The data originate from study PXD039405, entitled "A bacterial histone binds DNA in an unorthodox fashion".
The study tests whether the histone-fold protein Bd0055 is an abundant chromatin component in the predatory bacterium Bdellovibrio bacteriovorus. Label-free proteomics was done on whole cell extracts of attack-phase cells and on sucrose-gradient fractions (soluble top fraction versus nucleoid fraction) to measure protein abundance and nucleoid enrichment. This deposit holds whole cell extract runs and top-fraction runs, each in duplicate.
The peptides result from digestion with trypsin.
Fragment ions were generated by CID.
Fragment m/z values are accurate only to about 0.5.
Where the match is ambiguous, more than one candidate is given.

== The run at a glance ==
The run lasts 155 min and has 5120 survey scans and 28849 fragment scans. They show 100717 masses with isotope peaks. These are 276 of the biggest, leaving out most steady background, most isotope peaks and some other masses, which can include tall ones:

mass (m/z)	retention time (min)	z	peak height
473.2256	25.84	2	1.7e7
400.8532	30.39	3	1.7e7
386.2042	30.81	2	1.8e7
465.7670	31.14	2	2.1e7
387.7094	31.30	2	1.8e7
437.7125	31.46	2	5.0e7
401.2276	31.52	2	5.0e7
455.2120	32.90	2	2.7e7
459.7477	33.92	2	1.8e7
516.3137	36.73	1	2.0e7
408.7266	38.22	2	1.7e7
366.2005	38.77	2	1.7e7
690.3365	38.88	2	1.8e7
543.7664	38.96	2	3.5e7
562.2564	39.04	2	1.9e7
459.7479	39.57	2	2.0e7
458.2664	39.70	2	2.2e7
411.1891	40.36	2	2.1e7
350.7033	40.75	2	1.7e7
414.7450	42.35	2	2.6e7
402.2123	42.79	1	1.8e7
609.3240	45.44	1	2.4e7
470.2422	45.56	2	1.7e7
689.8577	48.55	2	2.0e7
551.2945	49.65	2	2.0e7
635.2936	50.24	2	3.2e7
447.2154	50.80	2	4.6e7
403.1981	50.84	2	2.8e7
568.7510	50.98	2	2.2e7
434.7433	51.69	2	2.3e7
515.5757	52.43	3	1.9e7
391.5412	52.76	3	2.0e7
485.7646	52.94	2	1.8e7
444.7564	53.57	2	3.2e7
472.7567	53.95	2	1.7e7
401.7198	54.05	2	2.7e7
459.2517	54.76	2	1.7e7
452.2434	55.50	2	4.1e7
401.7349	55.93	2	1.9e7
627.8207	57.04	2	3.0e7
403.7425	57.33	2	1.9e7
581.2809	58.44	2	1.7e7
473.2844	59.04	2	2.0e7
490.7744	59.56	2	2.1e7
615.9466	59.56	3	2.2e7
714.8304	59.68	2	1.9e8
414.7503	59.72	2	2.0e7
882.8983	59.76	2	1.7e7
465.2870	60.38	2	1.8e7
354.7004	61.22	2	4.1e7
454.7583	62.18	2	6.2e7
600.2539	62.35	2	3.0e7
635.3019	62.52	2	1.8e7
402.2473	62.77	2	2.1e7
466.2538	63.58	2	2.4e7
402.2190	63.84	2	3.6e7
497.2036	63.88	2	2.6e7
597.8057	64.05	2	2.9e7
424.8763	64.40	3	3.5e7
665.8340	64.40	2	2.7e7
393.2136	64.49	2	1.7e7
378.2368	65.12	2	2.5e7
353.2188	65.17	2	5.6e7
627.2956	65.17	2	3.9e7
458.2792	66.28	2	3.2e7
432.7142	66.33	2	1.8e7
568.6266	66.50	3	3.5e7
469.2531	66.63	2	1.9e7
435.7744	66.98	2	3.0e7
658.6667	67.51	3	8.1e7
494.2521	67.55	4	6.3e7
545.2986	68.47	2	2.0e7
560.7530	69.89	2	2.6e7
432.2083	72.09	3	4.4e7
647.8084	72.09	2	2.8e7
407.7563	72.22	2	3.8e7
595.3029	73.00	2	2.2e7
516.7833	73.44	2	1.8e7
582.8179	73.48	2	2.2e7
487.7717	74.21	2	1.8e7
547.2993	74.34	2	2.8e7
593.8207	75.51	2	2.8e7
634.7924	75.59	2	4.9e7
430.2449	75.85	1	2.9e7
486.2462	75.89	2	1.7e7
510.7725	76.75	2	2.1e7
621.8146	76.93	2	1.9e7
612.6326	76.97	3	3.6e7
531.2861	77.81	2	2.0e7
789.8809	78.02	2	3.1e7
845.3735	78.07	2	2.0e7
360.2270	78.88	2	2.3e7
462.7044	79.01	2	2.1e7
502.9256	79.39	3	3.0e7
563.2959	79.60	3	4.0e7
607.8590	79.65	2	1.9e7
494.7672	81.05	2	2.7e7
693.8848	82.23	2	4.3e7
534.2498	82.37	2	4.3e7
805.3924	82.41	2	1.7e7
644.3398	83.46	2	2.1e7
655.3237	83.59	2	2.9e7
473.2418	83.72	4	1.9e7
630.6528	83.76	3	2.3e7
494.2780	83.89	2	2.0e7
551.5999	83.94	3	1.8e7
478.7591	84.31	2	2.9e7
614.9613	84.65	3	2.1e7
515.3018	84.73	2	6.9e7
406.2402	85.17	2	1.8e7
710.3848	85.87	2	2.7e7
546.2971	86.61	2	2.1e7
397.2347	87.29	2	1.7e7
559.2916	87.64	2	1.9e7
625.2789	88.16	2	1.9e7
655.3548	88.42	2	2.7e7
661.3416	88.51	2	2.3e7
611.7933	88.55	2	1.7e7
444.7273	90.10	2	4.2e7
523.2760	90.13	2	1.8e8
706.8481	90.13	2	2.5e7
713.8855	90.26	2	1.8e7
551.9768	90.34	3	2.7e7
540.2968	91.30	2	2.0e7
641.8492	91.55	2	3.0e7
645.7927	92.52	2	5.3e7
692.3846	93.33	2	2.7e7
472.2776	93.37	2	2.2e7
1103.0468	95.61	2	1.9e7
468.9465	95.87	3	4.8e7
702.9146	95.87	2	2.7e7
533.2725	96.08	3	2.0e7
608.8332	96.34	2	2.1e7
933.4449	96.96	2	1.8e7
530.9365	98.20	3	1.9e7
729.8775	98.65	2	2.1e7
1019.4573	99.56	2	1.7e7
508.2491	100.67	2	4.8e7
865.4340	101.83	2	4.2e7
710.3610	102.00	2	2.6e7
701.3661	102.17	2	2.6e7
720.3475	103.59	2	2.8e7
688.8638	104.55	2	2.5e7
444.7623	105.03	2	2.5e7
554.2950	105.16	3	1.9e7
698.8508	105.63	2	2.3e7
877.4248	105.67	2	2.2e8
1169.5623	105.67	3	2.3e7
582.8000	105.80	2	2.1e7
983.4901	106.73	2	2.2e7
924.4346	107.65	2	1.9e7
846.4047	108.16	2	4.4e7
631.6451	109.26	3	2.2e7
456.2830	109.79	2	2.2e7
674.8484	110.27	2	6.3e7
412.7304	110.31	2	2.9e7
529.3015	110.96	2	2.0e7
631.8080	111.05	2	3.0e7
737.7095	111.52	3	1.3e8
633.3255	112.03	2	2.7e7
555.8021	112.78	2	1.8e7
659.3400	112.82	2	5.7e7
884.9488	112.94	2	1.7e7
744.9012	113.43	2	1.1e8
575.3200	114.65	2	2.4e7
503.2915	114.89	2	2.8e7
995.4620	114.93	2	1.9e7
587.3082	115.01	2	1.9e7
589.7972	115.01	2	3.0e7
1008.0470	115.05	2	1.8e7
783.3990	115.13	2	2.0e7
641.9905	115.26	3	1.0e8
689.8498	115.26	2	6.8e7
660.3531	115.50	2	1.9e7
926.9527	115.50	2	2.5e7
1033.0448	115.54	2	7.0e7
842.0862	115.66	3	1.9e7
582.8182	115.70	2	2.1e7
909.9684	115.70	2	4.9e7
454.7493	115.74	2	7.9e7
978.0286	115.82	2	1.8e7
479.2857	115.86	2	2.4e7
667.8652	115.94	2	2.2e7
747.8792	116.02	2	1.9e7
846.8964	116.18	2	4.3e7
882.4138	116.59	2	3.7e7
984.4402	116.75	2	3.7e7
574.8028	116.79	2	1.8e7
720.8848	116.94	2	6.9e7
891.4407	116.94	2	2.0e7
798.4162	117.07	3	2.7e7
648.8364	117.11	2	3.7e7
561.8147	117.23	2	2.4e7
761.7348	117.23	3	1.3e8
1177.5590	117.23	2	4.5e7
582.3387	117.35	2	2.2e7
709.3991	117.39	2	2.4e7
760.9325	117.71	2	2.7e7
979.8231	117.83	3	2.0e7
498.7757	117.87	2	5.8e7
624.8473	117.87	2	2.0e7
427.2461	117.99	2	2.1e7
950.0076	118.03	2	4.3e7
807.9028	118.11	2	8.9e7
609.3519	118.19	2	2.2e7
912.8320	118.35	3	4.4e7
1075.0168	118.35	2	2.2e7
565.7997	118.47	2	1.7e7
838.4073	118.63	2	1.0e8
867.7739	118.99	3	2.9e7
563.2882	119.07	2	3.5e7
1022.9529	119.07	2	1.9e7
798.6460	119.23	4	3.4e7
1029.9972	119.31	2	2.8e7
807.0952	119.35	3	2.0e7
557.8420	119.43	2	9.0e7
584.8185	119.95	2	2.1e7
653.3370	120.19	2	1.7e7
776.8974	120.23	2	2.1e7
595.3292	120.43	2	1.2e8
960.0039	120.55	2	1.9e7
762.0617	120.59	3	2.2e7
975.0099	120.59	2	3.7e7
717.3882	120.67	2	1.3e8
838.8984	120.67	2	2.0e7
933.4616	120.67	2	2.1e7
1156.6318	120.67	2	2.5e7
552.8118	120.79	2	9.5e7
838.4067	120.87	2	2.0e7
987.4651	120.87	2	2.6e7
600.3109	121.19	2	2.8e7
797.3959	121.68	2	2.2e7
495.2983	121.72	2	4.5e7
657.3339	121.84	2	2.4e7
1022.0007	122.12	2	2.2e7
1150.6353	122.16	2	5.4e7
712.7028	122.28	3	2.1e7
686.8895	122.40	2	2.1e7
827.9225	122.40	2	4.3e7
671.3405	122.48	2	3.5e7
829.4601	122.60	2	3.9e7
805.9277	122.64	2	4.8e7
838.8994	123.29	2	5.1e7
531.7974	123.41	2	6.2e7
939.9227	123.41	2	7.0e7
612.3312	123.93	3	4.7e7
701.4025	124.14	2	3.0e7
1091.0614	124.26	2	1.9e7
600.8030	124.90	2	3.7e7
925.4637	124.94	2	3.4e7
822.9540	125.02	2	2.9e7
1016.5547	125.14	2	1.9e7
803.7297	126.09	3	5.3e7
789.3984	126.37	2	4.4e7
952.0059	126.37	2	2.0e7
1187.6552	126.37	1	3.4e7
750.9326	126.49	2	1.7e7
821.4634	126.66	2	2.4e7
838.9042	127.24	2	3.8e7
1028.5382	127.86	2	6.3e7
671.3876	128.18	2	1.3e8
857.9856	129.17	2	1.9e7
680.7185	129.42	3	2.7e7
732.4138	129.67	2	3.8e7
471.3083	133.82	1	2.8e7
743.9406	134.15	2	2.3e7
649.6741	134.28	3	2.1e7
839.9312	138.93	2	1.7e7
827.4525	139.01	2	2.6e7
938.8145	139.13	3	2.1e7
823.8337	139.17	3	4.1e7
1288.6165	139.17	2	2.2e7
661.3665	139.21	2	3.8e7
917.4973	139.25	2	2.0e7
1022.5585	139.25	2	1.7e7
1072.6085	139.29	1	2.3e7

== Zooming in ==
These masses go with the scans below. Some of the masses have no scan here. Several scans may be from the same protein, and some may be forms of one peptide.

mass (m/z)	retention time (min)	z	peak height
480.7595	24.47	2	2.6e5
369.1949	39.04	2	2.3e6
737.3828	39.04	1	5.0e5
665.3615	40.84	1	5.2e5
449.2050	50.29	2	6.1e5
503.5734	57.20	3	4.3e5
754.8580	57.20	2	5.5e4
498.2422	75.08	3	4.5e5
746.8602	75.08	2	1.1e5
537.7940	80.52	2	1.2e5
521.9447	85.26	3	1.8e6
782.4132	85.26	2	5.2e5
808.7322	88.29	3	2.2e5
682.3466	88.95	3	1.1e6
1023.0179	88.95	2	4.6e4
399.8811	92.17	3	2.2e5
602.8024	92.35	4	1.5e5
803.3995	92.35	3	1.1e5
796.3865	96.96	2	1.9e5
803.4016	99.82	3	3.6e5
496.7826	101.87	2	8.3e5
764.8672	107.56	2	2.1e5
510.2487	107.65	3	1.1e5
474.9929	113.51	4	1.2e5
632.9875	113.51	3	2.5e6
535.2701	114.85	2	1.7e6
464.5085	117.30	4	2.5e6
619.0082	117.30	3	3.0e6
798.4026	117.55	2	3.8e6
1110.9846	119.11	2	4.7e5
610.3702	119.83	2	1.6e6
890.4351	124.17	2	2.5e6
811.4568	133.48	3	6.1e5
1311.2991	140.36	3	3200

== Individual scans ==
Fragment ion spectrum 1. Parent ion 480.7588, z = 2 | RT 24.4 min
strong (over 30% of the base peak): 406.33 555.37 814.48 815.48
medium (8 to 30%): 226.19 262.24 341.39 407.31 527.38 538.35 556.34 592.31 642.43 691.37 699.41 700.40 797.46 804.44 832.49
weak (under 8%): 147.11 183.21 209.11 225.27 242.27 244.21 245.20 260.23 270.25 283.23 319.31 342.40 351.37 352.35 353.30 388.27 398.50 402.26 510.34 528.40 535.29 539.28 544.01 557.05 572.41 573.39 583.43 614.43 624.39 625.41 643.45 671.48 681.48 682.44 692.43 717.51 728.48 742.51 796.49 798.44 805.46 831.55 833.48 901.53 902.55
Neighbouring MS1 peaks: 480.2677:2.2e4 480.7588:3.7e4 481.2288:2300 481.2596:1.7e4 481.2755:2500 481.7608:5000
Interpretation: RIVGESGDK - 0.99
From: Signal peptidase I (lepB, Q6MPK1)
Assigned peaks: y1 147.11; y2 262.24; y3 319.31; y4 406.33; y5 535.29; y6 592.31; y7 691.37; y8 804.44; b2 270.25; b5 555.37; b6 642.43; b7 699.41; b8 814.48; y2-18 244.21; y4-18 388.27; b3-18 351.37; b5-17 538.35; b6-18 624.39; b7-18 681.48; b7-17 682.44; b8-18 796.49; b8-17 797.46; a2 242.27; a3 341.39; a5 527.38; a6 614.43; y4 isotope 407.31; b5-17 isotope 539.28; b5 isotope 556.34; b6 isotope 643.45; y7 isotope 692.43; b7 isotope 700.40; b8-17 isotope 798.44; y8 isotope 805.46; b8 isotope 815.48

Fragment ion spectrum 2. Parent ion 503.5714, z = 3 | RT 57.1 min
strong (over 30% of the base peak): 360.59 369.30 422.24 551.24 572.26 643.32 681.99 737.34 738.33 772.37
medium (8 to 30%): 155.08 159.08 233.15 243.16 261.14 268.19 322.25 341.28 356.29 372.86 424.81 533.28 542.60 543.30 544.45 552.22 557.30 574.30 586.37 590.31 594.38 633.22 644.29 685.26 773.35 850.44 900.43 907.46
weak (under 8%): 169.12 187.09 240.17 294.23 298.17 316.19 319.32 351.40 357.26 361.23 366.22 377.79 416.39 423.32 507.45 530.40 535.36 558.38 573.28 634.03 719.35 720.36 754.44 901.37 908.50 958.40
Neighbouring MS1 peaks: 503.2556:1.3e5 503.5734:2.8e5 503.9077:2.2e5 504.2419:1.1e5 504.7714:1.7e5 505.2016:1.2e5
Interpretation: KGGLTDAEWEQM[Oxidation]K - 0.99
From: HD-GYP hydrolase domain containing protein (Bd2325, Q6MKR0)
Assigned peaks: y2 294.23; y3 422.24; y4 551.24; y5 737.34; y5^2+ 369.30; b3 243.16; b4 356.29; b6 572.26; b7 643.32; b7^2+ 322.25; b8 772.37; b9 958.40; b10^2+ 544.45; b12^2+ 681.99; y4-18 533.28; y5-18 719.35; y6-18^2+ 424.81; b2-17 169.12; b8-18 754.44; b8-18^2+ 377.79; b10-18^2+ 535.36; immonium W 159.08; y3 isotope 423.32; y4 isotope 552.22; b6 isotope 573.28; b7 isotope 644.29; y5 isotope 738.33; b8 isotope 773.35

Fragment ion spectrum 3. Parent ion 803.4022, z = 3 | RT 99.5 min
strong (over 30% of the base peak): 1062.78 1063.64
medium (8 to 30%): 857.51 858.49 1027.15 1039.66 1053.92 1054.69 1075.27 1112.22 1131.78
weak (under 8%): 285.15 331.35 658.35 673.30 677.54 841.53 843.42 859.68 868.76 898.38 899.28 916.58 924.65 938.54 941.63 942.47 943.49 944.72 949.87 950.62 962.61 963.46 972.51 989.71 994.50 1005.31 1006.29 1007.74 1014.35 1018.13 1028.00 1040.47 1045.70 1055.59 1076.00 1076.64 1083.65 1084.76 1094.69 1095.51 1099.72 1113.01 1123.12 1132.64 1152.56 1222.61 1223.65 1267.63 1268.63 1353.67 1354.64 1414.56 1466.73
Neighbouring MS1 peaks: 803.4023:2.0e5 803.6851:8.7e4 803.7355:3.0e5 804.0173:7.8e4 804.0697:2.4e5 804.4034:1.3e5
Interpretation: M[Oxidation]HPQYGLVIMNNHPNISDAIK - 0.99
From: HD-GYP hydrolase domain containing protein (Bd2325, Q6MKR0)
Assigned peaks: y3 331.35; y8 857.51; y9 994.50; y11 1222.61; y12 1353.67; y12^2+ 677.54; y13 1466.73; y16^2+ 868.76; y18^2+ 1014.35; y19^2+ 1062.78; b2 285.15; b5 673.30; b7 843.42; b8 942.47; b12 1414.56; b16^2+ 938.54; b18^2+ 1039.66; b19^2+ 1075.27; b20^2+ 1131.78; y19-18^2+ or y19-17^2+ 1053.92; y8 isotope 858.49; b8 isotope 943.49; y11 isotope 1223.65; y12 isotope 1354.64

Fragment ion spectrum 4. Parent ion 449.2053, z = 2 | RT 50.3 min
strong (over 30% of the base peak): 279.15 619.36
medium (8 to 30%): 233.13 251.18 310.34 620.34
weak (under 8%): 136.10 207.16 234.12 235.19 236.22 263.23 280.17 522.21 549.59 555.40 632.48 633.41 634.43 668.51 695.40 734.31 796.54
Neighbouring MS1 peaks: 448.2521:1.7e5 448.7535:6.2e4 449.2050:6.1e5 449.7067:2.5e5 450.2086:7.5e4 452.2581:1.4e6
Interpretation: YDPDM[Oxidation]LK - 0.98
From: HD-GYP hydrolase domain containing protein (Bd2325, Q6MKR0)
Assigned peaks: y5 619.36; y5^2+ 310.34; y6 734.31; b2 279.15; a2 251.18; y5 isotope 620.34

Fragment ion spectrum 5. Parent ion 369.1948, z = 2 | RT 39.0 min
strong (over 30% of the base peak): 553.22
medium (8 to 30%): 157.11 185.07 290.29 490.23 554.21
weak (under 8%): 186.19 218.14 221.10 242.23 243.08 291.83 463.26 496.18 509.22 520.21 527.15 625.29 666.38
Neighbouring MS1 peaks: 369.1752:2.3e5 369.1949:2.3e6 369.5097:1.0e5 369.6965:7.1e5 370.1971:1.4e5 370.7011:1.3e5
Interpretation: ALGYDAK - 0.99
From: HD-GYP hydrolase domain containing protein (Bd2325, Q6MKR0)
Assigned peaks: y2 218.14; y4 496.18; y5 553.22; b2 185.07; b5 520.21; a2 157.11; y5 isotope 554.21

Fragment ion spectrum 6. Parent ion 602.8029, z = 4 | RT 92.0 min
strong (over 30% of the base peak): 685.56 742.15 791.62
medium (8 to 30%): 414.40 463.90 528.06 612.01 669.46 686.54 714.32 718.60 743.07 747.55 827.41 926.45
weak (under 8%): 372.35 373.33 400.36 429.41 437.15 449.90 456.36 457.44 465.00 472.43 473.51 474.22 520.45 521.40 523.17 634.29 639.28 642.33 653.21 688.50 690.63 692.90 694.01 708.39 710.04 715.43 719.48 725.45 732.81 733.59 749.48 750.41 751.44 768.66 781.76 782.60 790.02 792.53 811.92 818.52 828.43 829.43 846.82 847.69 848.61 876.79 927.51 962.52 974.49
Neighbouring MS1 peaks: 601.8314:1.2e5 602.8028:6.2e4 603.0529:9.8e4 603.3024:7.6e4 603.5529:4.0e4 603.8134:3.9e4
Interpretation: MHPQYGLVIM[Oxidation]NNHPNISDAIK - 0.90
From: HD-GYP hydrolase domain containing protein (Bd2325, Q6MKR0)
Assigned peaks: y11^2+ 612.01; y12^2+ 685.56; y13^2+ 742.15; y14^2+ 791.62; y14^3+ 528.06; b6 714.32; b7 827.41; b7^2+ 414.40; b8 926.45; b8^2+ 463.90; b6 isotope 715.43; b7 isotope 828.43; b8 isotope 927.51

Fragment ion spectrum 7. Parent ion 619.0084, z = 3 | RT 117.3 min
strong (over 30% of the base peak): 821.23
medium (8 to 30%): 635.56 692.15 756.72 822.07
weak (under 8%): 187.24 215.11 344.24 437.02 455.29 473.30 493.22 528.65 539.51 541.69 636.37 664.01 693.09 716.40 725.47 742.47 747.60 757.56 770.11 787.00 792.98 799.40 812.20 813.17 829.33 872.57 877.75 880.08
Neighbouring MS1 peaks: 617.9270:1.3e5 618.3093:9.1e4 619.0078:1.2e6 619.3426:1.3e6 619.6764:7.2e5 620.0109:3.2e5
Interpretation: TLEELGVGALFHDIGKR - 0.99
From: HD-GYP hydrolase domain containing protein (Bd2325, Q6MKR0)
Assigned peaks: y6 725.47; y12^2+ 635.56; y14^2+ 756.72; y15^2+ 821.23; b2 215.11; b8 799.40; a2 187.24; y13^2+ or b13^2+ 692.15

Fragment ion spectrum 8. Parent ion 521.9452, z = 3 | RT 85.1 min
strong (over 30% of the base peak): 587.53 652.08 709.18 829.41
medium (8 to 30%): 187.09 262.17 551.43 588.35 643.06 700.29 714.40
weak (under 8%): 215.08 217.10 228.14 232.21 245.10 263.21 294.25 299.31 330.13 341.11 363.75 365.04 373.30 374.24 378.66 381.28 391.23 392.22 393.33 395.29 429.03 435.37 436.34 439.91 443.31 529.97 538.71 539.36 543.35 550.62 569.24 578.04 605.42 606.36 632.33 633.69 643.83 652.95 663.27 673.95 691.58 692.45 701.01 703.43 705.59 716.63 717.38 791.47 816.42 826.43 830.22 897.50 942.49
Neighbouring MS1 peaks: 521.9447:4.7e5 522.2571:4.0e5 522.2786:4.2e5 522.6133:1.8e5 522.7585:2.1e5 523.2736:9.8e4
Interpretation: FNEPERGEVIVFK - 0.99
From: Signal peptidase I (lepB, Q6MPK1)
Assigned peaks: y2 294.25; y3 393.33; y5 605.42; y10^2+ 587.53; y11^2+ 652.08; y12^2+ 709.18; b2 262.17; b3 391.23; y11-18^2+ 643.06; b3-17 374.24; y5 isotope 606.36

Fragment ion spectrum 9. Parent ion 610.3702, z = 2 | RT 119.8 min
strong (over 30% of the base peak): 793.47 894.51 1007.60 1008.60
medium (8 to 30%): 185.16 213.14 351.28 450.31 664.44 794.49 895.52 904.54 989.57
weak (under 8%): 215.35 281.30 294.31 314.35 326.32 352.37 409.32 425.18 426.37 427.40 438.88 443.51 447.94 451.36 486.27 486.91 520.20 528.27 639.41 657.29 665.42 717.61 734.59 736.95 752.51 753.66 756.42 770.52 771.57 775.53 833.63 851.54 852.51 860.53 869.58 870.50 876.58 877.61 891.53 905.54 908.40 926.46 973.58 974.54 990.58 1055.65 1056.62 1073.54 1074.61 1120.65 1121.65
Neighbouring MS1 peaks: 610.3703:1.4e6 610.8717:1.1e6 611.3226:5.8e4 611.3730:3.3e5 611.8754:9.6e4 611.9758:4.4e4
Interpretation: VLLTETLVGFK - 0.99
From: Uncharacterized protein (Bd0871, Q6MPI2)
Assigned peaks: y2 294.31; y3 351.28; y4 450.31; y6 664.44; y7 793.47; y8 894.51; y9 1007.60; y10 1120.65; b2 213.14; b3 326.32; b4 427.40; b6 657.29; b7 770.52; b8 869.58; b9 926.46; b10 1073.54; y7-18 775.53; y8-18 876.58; y9-18 989.57; b4-18 409.32; b6-18 639.41; b7-18 752.51; b8-18 851.54; b10-18 1055.65; a2 185.16; y3 isotope 352.37; y4 isotope 451.36; y6 isotope 665.42; b7-18 isotope 753.66; b7 isotope 771.57; y7 isotope 794.49; b8-18 isotope 852.51; b8 isotope 870.50; y8-18 isotope 877.61; y8 isotope 895.52; y9 isotope 1008.60; b10-18 isotope 1056.62; y10 isotope 1121.65

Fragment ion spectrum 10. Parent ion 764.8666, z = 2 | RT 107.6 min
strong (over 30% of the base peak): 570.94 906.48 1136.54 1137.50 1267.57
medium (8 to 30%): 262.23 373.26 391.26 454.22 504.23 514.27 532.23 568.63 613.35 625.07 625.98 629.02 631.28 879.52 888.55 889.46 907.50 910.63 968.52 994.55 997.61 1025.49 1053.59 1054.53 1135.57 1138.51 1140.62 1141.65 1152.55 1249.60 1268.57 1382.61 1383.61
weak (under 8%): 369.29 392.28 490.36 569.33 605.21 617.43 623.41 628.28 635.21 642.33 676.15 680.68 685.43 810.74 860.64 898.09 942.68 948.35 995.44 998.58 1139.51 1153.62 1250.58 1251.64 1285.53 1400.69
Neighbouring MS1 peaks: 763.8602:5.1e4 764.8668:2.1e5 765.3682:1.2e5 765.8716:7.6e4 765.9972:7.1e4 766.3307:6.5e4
Interpretation: DTGDSFFVRIEDK - 0.99
From: HD-GYP hydrolase domain containing protein (Bd2325, Q6MKR0)
Assigned peaks: y2 262.23; y3 391.26; y4 504.23; y7 906.48; y7^2+ 454.22; y8 1053.59; y9 1140.62; y9^2+ 570.94; y10^2+ 628.28; b6 623.41; b9 1025.49; b11 1267.57; b12 1382.61; y3-18 373.26; y5-18 642.33; y7-18 888.55; b6-18 605.21; b11-18 1249.60; y7 isotope 907.50; y8 isotope 1054.53; y9 isotope 1141.65; b11 isotope 1268.57; b12 isotope 1383.61

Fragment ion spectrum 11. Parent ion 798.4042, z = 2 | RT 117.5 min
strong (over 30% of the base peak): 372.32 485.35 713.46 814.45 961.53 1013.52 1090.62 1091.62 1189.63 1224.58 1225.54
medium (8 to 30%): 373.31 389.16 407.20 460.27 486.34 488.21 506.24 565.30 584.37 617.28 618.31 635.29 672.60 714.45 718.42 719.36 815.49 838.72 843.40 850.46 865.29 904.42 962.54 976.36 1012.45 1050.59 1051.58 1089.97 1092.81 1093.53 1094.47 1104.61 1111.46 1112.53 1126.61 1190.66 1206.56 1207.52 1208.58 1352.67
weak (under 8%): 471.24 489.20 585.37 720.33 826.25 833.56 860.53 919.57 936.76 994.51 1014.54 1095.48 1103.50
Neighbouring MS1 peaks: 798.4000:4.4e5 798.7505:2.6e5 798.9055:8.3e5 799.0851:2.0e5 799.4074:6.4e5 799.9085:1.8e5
Interpretation: ENYVEFTEVLPAGK - 0.99
From: Signal peptidase I (lepB, Q6MPK1)
Assigned peaks: y4 372.32; y5 485.35; y6 584.37; y7 713.46; y8 814.45; y9 961.53; y10 1090.62; y11 1189.63; y12 1352.67; b3 407.20; b4 506.24; b5 635.29; b8 1012.45; b9 1111.46; b10 1224.58; b3-18 389.16; b4-18 488.21; b5-18 617.28; b7-18 865.29; b8-18 994.51; b9-18 1093.53; b10-18 1206.56; b10-17 1207.52; y4 isotope 373.31; y5 isotope 486.34; y6 isotope 585.37; y7 isotope 714.45; y8 isotope 815.49; y9 isotope 962.54; y10 isotope 1091.62; b9 isotope 1112.53; y11 isotope 1190.66; b10-17 isotope 1208.58; b10 isotope 1225.54

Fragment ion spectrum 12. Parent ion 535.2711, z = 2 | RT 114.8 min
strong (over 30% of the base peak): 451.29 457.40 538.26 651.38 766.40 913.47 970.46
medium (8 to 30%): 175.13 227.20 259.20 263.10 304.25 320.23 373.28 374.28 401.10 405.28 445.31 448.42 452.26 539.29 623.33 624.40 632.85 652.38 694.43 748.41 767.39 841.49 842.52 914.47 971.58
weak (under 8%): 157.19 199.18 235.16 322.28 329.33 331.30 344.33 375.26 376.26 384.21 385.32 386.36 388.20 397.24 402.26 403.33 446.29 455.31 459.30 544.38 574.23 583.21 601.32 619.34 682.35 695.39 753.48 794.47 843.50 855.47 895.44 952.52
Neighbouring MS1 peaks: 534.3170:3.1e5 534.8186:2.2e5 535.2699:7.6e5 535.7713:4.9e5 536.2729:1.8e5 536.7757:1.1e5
Interpretation: VGFDLSFER - 0.99
From: Uncharacterized protein (Bd0871, Q6MPI2)
Assigned peaks: y1 175.13; y3 451.29; y4 538.26; y5 651.38; y6 766.40; y7 913.47; y7^2+ 457.40; y8 970.46; b6 619.34; y8-18 952.52; b6-18 601.32; y2 or b3 304.25; b7-18 or y6-18 748.41; y3 isotope 452.26; y4 isotope 539.29; y5 isotope 652.38; y6 isotope 767.39; y7 isotope 914.47; y8 isotope 971.58

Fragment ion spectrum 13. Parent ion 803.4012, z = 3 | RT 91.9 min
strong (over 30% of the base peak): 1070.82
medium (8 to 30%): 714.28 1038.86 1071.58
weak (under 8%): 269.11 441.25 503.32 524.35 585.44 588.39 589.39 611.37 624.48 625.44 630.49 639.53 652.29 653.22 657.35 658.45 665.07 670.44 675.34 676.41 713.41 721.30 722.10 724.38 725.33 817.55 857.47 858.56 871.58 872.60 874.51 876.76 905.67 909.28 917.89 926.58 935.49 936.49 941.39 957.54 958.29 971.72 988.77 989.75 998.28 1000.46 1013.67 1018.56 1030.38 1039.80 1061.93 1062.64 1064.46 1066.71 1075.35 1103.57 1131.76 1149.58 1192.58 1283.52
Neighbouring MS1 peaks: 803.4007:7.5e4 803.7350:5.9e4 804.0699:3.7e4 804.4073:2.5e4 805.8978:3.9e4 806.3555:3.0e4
Interpretation: MHPQYGLVIM[Oxidation]NNHPNISDAIK - 0.99
From: HD-GYP hydrolase domain containing protein (Bd2325, Q6MKR0)
Assigned peaks: y8 857.47; y16^2+ 876.76; y17^2+ 958.29; y19^2+ 1070.82; b2 269.11; b5 657.35; b6 714.28; b8 926.58; b20^2+ 1131.76; y8 isotope 858.56

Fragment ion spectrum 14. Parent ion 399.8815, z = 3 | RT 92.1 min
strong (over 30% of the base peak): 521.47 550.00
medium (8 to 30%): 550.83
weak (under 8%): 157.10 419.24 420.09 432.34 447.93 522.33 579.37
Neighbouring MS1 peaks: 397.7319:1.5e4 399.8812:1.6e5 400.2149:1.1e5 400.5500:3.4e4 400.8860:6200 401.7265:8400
Interpretation: VGFDLSFERK - 0.99
From: Uncharacterized protein (Bd0871, Q6MPI2)
Assigned peaks: y4 579.37; y7^2+ 447.93; y8^2+ 521.47; y9^2+ 550.00; b2 157.10; b4 419.24

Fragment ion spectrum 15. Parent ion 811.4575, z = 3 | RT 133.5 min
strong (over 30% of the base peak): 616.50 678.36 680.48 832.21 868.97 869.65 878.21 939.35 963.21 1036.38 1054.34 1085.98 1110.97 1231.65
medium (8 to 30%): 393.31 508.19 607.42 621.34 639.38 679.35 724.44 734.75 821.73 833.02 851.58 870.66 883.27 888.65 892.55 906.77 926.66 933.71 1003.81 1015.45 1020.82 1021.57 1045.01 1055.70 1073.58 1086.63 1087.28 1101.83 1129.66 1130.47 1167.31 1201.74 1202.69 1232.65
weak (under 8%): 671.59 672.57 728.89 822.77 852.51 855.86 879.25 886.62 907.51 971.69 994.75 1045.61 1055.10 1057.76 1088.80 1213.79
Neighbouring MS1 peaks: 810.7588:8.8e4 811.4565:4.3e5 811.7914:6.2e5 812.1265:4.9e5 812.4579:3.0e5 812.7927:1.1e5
Against scan 9, this peptide measures about 1212.62 Da heavier. Recurring here: that scan's b8, b9 and b10.
Interpretation: VLLTETLVGFKPLETLGLDMSR - 0.99
From: Uncharacterized protein (Bd0871, Q6MPI2)
Assigned peaks: y3 393.31; y4 508.19; y5 621.34; y6 678.36; y8 892.55; y9 1021.57; y11 1231.65; y11^2+ 616.50; y12^2+ 680.48; y15^2+ 832.21; y16^2+ 888.65; y17^2+ 939.35; y18^2+ 1003.81; y19^2+ 1054.34; y20^2+ 1110.97; y21^2+ 1167.31; b8 869.65; b9 926.66; b10 1073.58; b11 1201.74; b15^2+ 821.73; b16^2+ 878.21; b17^2+ 906.77; b18^2+ 963.21; b19^2+ 1020.82; b20^2+ 1085.98; b21^2+ 1129.66; y11-18^2+ 607.42; y12-18^2+ 671.59; y18-18^2+ 994.75; b6-18 639.38; b8-18 851.58; b10-18 1055.70; y6 isotope 679.35; b8-18 isotope 852.51; b8 isotope 870.66; b11 isotope 1202.69; y11 isotope 1232.65

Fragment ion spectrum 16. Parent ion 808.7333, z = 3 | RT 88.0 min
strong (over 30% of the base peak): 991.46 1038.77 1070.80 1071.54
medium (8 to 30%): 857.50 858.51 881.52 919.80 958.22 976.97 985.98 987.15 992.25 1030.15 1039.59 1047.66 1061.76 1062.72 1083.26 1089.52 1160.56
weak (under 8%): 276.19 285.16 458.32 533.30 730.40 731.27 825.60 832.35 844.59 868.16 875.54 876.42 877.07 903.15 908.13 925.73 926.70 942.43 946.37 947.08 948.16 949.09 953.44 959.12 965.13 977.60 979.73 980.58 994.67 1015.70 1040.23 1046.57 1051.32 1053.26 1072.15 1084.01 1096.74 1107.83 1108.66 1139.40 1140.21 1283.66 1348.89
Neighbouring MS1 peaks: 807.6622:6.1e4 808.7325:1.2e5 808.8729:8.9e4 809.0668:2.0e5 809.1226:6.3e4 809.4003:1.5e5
Against scan 3, this peptide measures about 15.99 Da heavier. Recurring here: scan 3's b2, b8, y8 and y9. Moved by the same mass, divided by the ion's charge: scan 3's b16^2+ to 946.37, b18^2+ to 1047.66, b19^2+ to 1083.26, y16^2+ to 876.42, y19^2+ to 1070.80.
Interpretation: M[Oxidation]HPQYGLVIM[Oxidation]NNHPNISDAIK - 0.99
From: HD-GYP hydrolase domain containing protein (Bd2325, Q6MKR0)
Assigned peaks: y5 533.30; y8 857.50; y9 994.67; y16^2+ 876.42; y17^2+ 958.22; y19^2+ 1070.80; b2 285.16; b6 730.40; b8 942.43; b16^2+ 946.37; b18^2+ 1047.66; b19^2+ 1083.26; y9-17 977.60; y19-18^2+ 1061.76; b18-18^2+ 1038.77; y8 isotope 858.51

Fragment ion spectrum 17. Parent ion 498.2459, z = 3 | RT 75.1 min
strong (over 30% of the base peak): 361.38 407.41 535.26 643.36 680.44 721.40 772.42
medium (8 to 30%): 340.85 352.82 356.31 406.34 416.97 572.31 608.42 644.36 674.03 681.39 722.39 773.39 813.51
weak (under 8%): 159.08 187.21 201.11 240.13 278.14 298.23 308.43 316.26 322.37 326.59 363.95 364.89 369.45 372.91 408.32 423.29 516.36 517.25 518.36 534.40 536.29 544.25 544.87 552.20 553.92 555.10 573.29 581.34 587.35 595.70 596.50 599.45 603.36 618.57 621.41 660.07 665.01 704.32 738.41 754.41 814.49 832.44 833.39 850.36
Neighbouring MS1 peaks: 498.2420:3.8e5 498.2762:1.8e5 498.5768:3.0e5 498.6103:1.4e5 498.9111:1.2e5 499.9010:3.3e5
Relative to scan 2, this peptide measures about 15.98 Da lighter. Shared peaks include that scan's b4, b6, b7 and b8. Shifted by that mass, divided by the ion's charge: that scan's y2 to 278.14, y3 to 406.34, y4 to 535.26, y5 to 721.40, y5^2+ to 361.38.
Interpretation: KGGLTDAEWEQMK - 0.90
From: HD-GYP hydrolase domain containing protein (Bd2325, Q6MKR0)
Assigned peaks: y2 278.14; y3 406.34; y4 535.26; y5 721.40; y5^2+ 361.38; y6 850.36; b4 356.31; b6 572.31; b7 643.36; b8 772.42; b11^2+ 608.42; y4-18 517.25; y5-17 704.32; b8-18 754.41; b12^2+ or y12-18^2+ 674.03; immonium W 159.08; y4 isotope 536.29; b6 isotope 573.29; b7 isotope 644.36; y5 isotope 722.39; b8 isotope 773.39

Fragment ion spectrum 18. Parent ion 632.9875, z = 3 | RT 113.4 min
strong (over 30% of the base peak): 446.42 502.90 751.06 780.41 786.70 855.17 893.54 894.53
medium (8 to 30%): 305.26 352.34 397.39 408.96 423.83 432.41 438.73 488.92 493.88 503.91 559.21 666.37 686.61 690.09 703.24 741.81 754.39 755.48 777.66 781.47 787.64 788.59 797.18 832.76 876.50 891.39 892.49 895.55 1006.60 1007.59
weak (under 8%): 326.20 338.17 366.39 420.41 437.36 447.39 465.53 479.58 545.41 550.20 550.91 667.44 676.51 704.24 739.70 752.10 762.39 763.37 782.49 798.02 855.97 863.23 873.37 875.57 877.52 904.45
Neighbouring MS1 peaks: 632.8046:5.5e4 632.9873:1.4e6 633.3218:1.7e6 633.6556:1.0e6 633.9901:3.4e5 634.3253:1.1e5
Interpretation: STHAELDHILNFVDASK - 0.99
From: Uncharacterized protein (Bd0871, Q6MPI2)
Assigned peaks: y3 305.26; y6 666.37; y7 780.41; y8 893.54; y9 1006.60; y12^2+ 686.61; y13^2+ 751.06; y14^2+ 786.70; y15^2+ 855.17; b3 326.20; b7 754.39; b8 891.39; b8^2+ 446.42; b9^2+ 502.90; b10^2+ 559.21; b12^2+ 690.09; b14^2+ 797.18; b15^2+ 832.76; y7-18 762.39; y7-17 763.37; y6 isotope 667.44; b7 isotope 755.48; y7 isotope 781.47; b8 isotope 892.49; y8 isotope 894.53; y9 isotope 1007.59

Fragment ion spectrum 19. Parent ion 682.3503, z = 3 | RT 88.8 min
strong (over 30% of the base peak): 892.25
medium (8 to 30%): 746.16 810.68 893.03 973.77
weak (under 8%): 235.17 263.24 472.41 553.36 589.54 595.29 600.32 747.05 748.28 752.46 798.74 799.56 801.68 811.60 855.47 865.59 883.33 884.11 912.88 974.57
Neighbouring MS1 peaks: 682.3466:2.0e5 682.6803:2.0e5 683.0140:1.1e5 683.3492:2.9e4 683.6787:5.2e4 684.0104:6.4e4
Interpretation: VYYENGTLYINDKPVEK - 0.90
From: Signal peptidase I (lepB, Q6MPK1)
Assigned peaks: y13^2+ 746.16; y14^2+ 810.68; y15^2+ 892.25; y15^3+ 595.29; y16^2+ 973.77; b2 263.24; y14-18^2+ 801.68; a2 235.17

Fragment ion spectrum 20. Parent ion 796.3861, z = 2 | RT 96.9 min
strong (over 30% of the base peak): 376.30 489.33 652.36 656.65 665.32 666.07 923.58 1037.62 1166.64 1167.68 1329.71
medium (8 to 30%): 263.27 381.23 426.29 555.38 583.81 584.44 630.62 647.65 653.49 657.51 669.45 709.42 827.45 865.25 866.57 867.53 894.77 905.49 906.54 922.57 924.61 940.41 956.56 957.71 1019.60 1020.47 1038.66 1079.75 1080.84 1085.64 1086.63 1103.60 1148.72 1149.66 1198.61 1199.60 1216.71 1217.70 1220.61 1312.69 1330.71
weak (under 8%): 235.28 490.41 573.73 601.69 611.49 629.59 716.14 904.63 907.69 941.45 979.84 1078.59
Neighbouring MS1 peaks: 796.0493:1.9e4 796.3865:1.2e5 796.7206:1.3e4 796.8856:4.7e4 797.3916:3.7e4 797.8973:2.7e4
Compared with scan 19, the neutral mass is about 453.27 Da lighter. The peaks in common include that scan's b2. Moved by the same mass, divided by the ion's charge: scan 19's y14^2+ to 583.81 (y10^2+ here), y15^2+ to 665.32 (y11^2+ here).
Interpretation: VYYENGTLYINDK - 0.99
From: Signal peptidase I (lepB, Q6MPK1)
Assigned peaks: y3 376.30; y4 489.33; y7 866.57; y8 923.58; y9 1037.62; y10 1166.64; y10^2+ 583.81; y11 1329.71; y11^2+ 665.32; b2 263.27; b3 426.29; b4 555.38; b5 669.45; b7 827.45; b8 940.41; b9 1103.60; b10 1216.71; y9-18 1019.60; y10-17 1149.66; b6-17 709.42; b8-18 922.57; b9-18 1085.64; b9-17 1086.63; b10-18 1198.61; b10-17 1199.60; a2 235.28; y5 or b5-17 652.36; b11-18 or y11-17 1312.69; y4 isotope 490.41; y7 isotope 867.53; y8 isotope 924.61; b8 isotope 941.45; y9 isotope 1038.66; y10 isotope 1167.68; b10 isotope 1217.70

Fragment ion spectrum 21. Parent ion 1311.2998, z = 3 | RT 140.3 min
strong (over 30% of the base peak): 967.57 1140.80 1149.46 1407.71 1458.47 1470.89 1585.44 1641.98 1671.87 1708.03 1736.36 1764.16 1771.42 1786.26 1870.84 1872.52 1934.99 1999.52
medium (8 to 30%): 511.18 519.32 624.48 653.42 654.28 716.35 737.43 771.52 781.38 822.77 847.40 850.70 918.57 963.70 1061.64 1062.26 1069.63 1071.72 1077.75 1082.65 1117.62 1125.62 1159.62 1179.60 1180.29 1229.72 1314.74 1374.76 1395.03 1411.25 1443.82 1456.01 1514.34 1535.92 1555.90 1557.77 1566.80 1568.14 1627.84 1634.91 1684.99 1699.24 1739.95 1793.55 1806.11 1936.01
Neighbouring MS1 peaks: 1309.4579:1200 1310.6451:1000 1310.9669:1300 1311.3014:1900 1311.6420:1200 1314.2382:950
Interpretation: not identified

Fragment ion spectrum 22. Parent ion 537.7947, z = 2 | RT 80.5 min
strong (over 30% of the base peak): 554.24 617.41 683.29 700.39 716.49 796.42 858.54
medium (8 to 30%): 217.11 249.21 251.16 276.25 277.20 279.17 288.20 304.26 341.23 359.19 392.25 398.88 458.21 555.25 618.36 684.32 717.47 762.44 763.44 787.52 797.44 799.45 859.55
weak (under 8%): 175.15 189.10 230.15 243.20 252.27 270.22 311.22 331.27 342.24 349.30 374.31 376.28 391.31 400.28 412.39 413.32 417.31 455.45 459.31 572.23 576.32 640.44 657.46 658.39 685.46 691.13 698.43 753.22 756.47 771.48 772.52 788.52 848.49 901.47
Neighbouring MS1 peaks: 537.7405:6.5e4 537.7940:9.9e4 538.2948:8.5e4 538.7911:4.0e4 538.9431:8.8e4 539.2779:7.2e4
Interpretation: SEAAVSILER - 0.99
From: ATP-dependent DNA helicase RecQ (recQ, Q6MP76)
Assigned peaks: y1 175.15; y2 304.26; y3 417.31; y5 617.41; y6 716.49; y7 787.52; y8 858.54; b2 217.11; b3 288.20; b4 359.19; b5 458.21; b7 658.39; b8 771.48; y3-17 400.28; y6-18 698.43; b3-18 270.22; b4-18 341.23; b7-18 640.44; a2 189.10; a4 331.27; b5 isotope 459.31; y5 isotope 618.36; y6 isotope 717.47; y7 isotope 788.52; y8 isotope 859.55

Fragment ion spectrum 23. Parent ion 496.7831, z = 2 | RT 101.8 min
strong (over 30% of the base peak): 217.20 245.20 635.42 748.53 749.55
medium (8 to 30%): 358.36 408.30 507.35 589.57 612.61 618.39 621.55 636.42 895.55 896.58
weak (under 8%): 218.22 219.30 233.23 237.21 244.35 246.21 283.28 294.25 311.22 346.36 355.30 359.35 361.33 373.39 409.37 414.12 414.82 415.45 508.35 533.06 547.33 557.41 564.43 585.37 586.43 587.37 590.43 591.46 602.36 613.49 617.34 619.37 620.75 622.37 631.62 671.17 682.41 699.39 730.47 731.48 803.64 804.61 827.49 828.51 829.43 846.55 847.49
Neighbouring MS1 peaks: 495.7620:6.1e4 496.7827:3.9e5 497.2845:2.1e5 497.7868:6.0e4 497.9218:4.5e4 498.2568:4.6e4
Interpretation: PFIQVNFK - 0.99
From: Uncharacterized protein (Bd0871, Q6MPI2)
Assigned peaks: y2 294.25; y3 408.30; y4 507.35; y5 635.42; y6 748.53; y7 895.55; b2 245.20; b3 358.36; b5 585.37; b6 699.39; y5-17 618.39; y6-17 731.48; a2 217.20; a5 557.41; b3 isotope 359.35; y3 isotope 409.37; y4 isotope 508.35; b5 isotope 586.43; y5-17 isotope 619.37; y5 isotope 636.42; y6 isotope 749.55; y7 isotope 896.58

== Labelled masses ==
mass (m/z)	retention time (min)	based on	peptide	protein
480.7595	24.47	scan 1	RIVGESGDK	lepB
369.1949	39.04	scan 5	ALGYDAK	HD-GYP hydrolase domain containing protein (Q6MKR0)
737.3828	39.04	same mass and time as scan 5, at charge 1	ALGYDAK	HD-GYP hydrolase domain containing protein (Q6MKR0)
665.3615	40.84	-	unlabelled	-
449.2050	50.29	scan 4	YDPDM[Oxidation]LK	HD-GYP hydrolase domain containing protein (Q6MKR0)
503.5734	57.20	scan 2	KGGLTDAEWEQM[Oxidation]K	HD-GYP hydrolase domain containing protein (Q6MKR0)
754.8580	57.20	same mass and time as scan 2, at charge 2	KGGLTDAEWEQM[Oxidation]K	HD-GYP hydrolase domain containing protein (Q6MKR0)
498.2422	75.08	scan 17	KGGLTDAEWEQMK	HD-GYP hydrolase domain containing protein (Q6MKR0)
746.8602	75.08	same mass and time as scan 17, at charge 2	KGGLTDAEWEQMK	HD-GYP hydrolase domain containing protein (Q6MKR0)
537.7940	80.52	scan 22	SEAAVSILER	recQ
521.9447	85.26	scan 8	FNEPERGEVIVFK	lepB
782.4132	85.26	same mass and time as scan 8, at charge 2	FNEPERGEVIVFK	lepB
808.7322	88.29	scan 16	M[Oxidation]HPQYGLVIM[Oxidation]NNHPNISDAIK	HD-GYP hydrolase domain containing protein (Q6MKR0)
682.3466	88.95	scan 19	VYYENGTLYINDKPVEK	lepB
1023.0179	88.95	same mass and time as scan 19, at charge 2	VYYENGTLYINDKPVEK	lepB
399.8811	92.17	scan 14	VGFDLSFERK	Uncharacterized protein (Q6MPI2)
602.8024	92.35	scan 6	MHPQYGLVIM[Oxidation]NNHPNISDAIK	HD-GYP hydrolase domain containing protein (Q6MKR0)
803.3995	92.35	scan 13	MHPQYGLVIM[Oxidation]NNHPNISDAIK	HD-GYP hydrolase domain containing protein (Q6MKR0)
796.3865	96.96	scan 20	VYYENGTLYINDK	lepB
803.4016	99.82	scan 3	M[Oxidation]HPQYGLVIMNNHPNISDAIK	HD-GYP hydrolase domain containing protein (Q6MKR0)
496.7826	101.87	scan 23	PFIQVNFK	Uncharacterized protein (Q6MPI2)
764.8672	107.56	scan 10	DTGDSFFVRIEDK	HD-GYP hydrolase domain containing protein (Q6MKR0)
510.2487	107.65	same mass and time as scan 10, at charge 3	DTGDSFFVRIEDK	HD-GYP hydrolase domain containing protein (Q6MKR0)
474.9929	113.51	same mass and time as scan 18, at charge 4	STHAELDHILNFVDASK	Uncharacterized protein (Q6MPI2)
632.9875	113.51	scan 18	STHAELDHILNFVDASK	Uncharacterized protein (Q6MPI2)
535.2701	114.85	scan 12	VGFDLSFER	Uncharacterized protein (Q6MPI2)
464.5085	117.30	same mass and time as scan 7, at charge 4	TLEELGVGALFHDIGKR	HD-GYP hydrolase domain containing protein (Q6MKR0)
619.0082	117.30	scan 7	TLEELGVGALFHDIGKR	HD-GYP hydrolase domain containing protein (Q6MKR0)
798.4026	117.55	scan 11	ENYVEFTEVLPAGK	lepB
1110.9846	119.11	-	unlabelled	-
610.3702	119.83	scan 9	VLLTETLVGFK	Uncharacterized protein (Q6MPI2)
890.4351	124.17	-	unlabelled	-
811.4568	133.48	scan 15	VLLTETLVGFKPLETLGLDMSR	Uncharacterized protein (Q6MPI2)
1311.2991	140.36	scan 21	unlabelled	-

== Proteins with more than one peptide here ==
- Scans 1, 8, 11, 19 and 20: 5 peptides of Signal peptidase I (lepB, Q6MPK1). These scans cover residues 80-92, 104-129 and 157-170 of its 262 residues.
- Scans 2, 3, 4, 5, 6, 7, 10, 13, 16 and 17: 6 peptides of HD-GYP hydrolase domain containing protein (Bd2325, Q6MKR0). These scans cover residues 72-84, 181-204, 214-247 and 314-320 of its 332 residues.
- Scans 9, 12, 14, 15, 18 and 23: 6 peptides of Uncharacterized protein (Bd0871, Q6MPI2). These scans cover residues 8-24, 67-74, 79-100 and 148-157 of its 171 residues.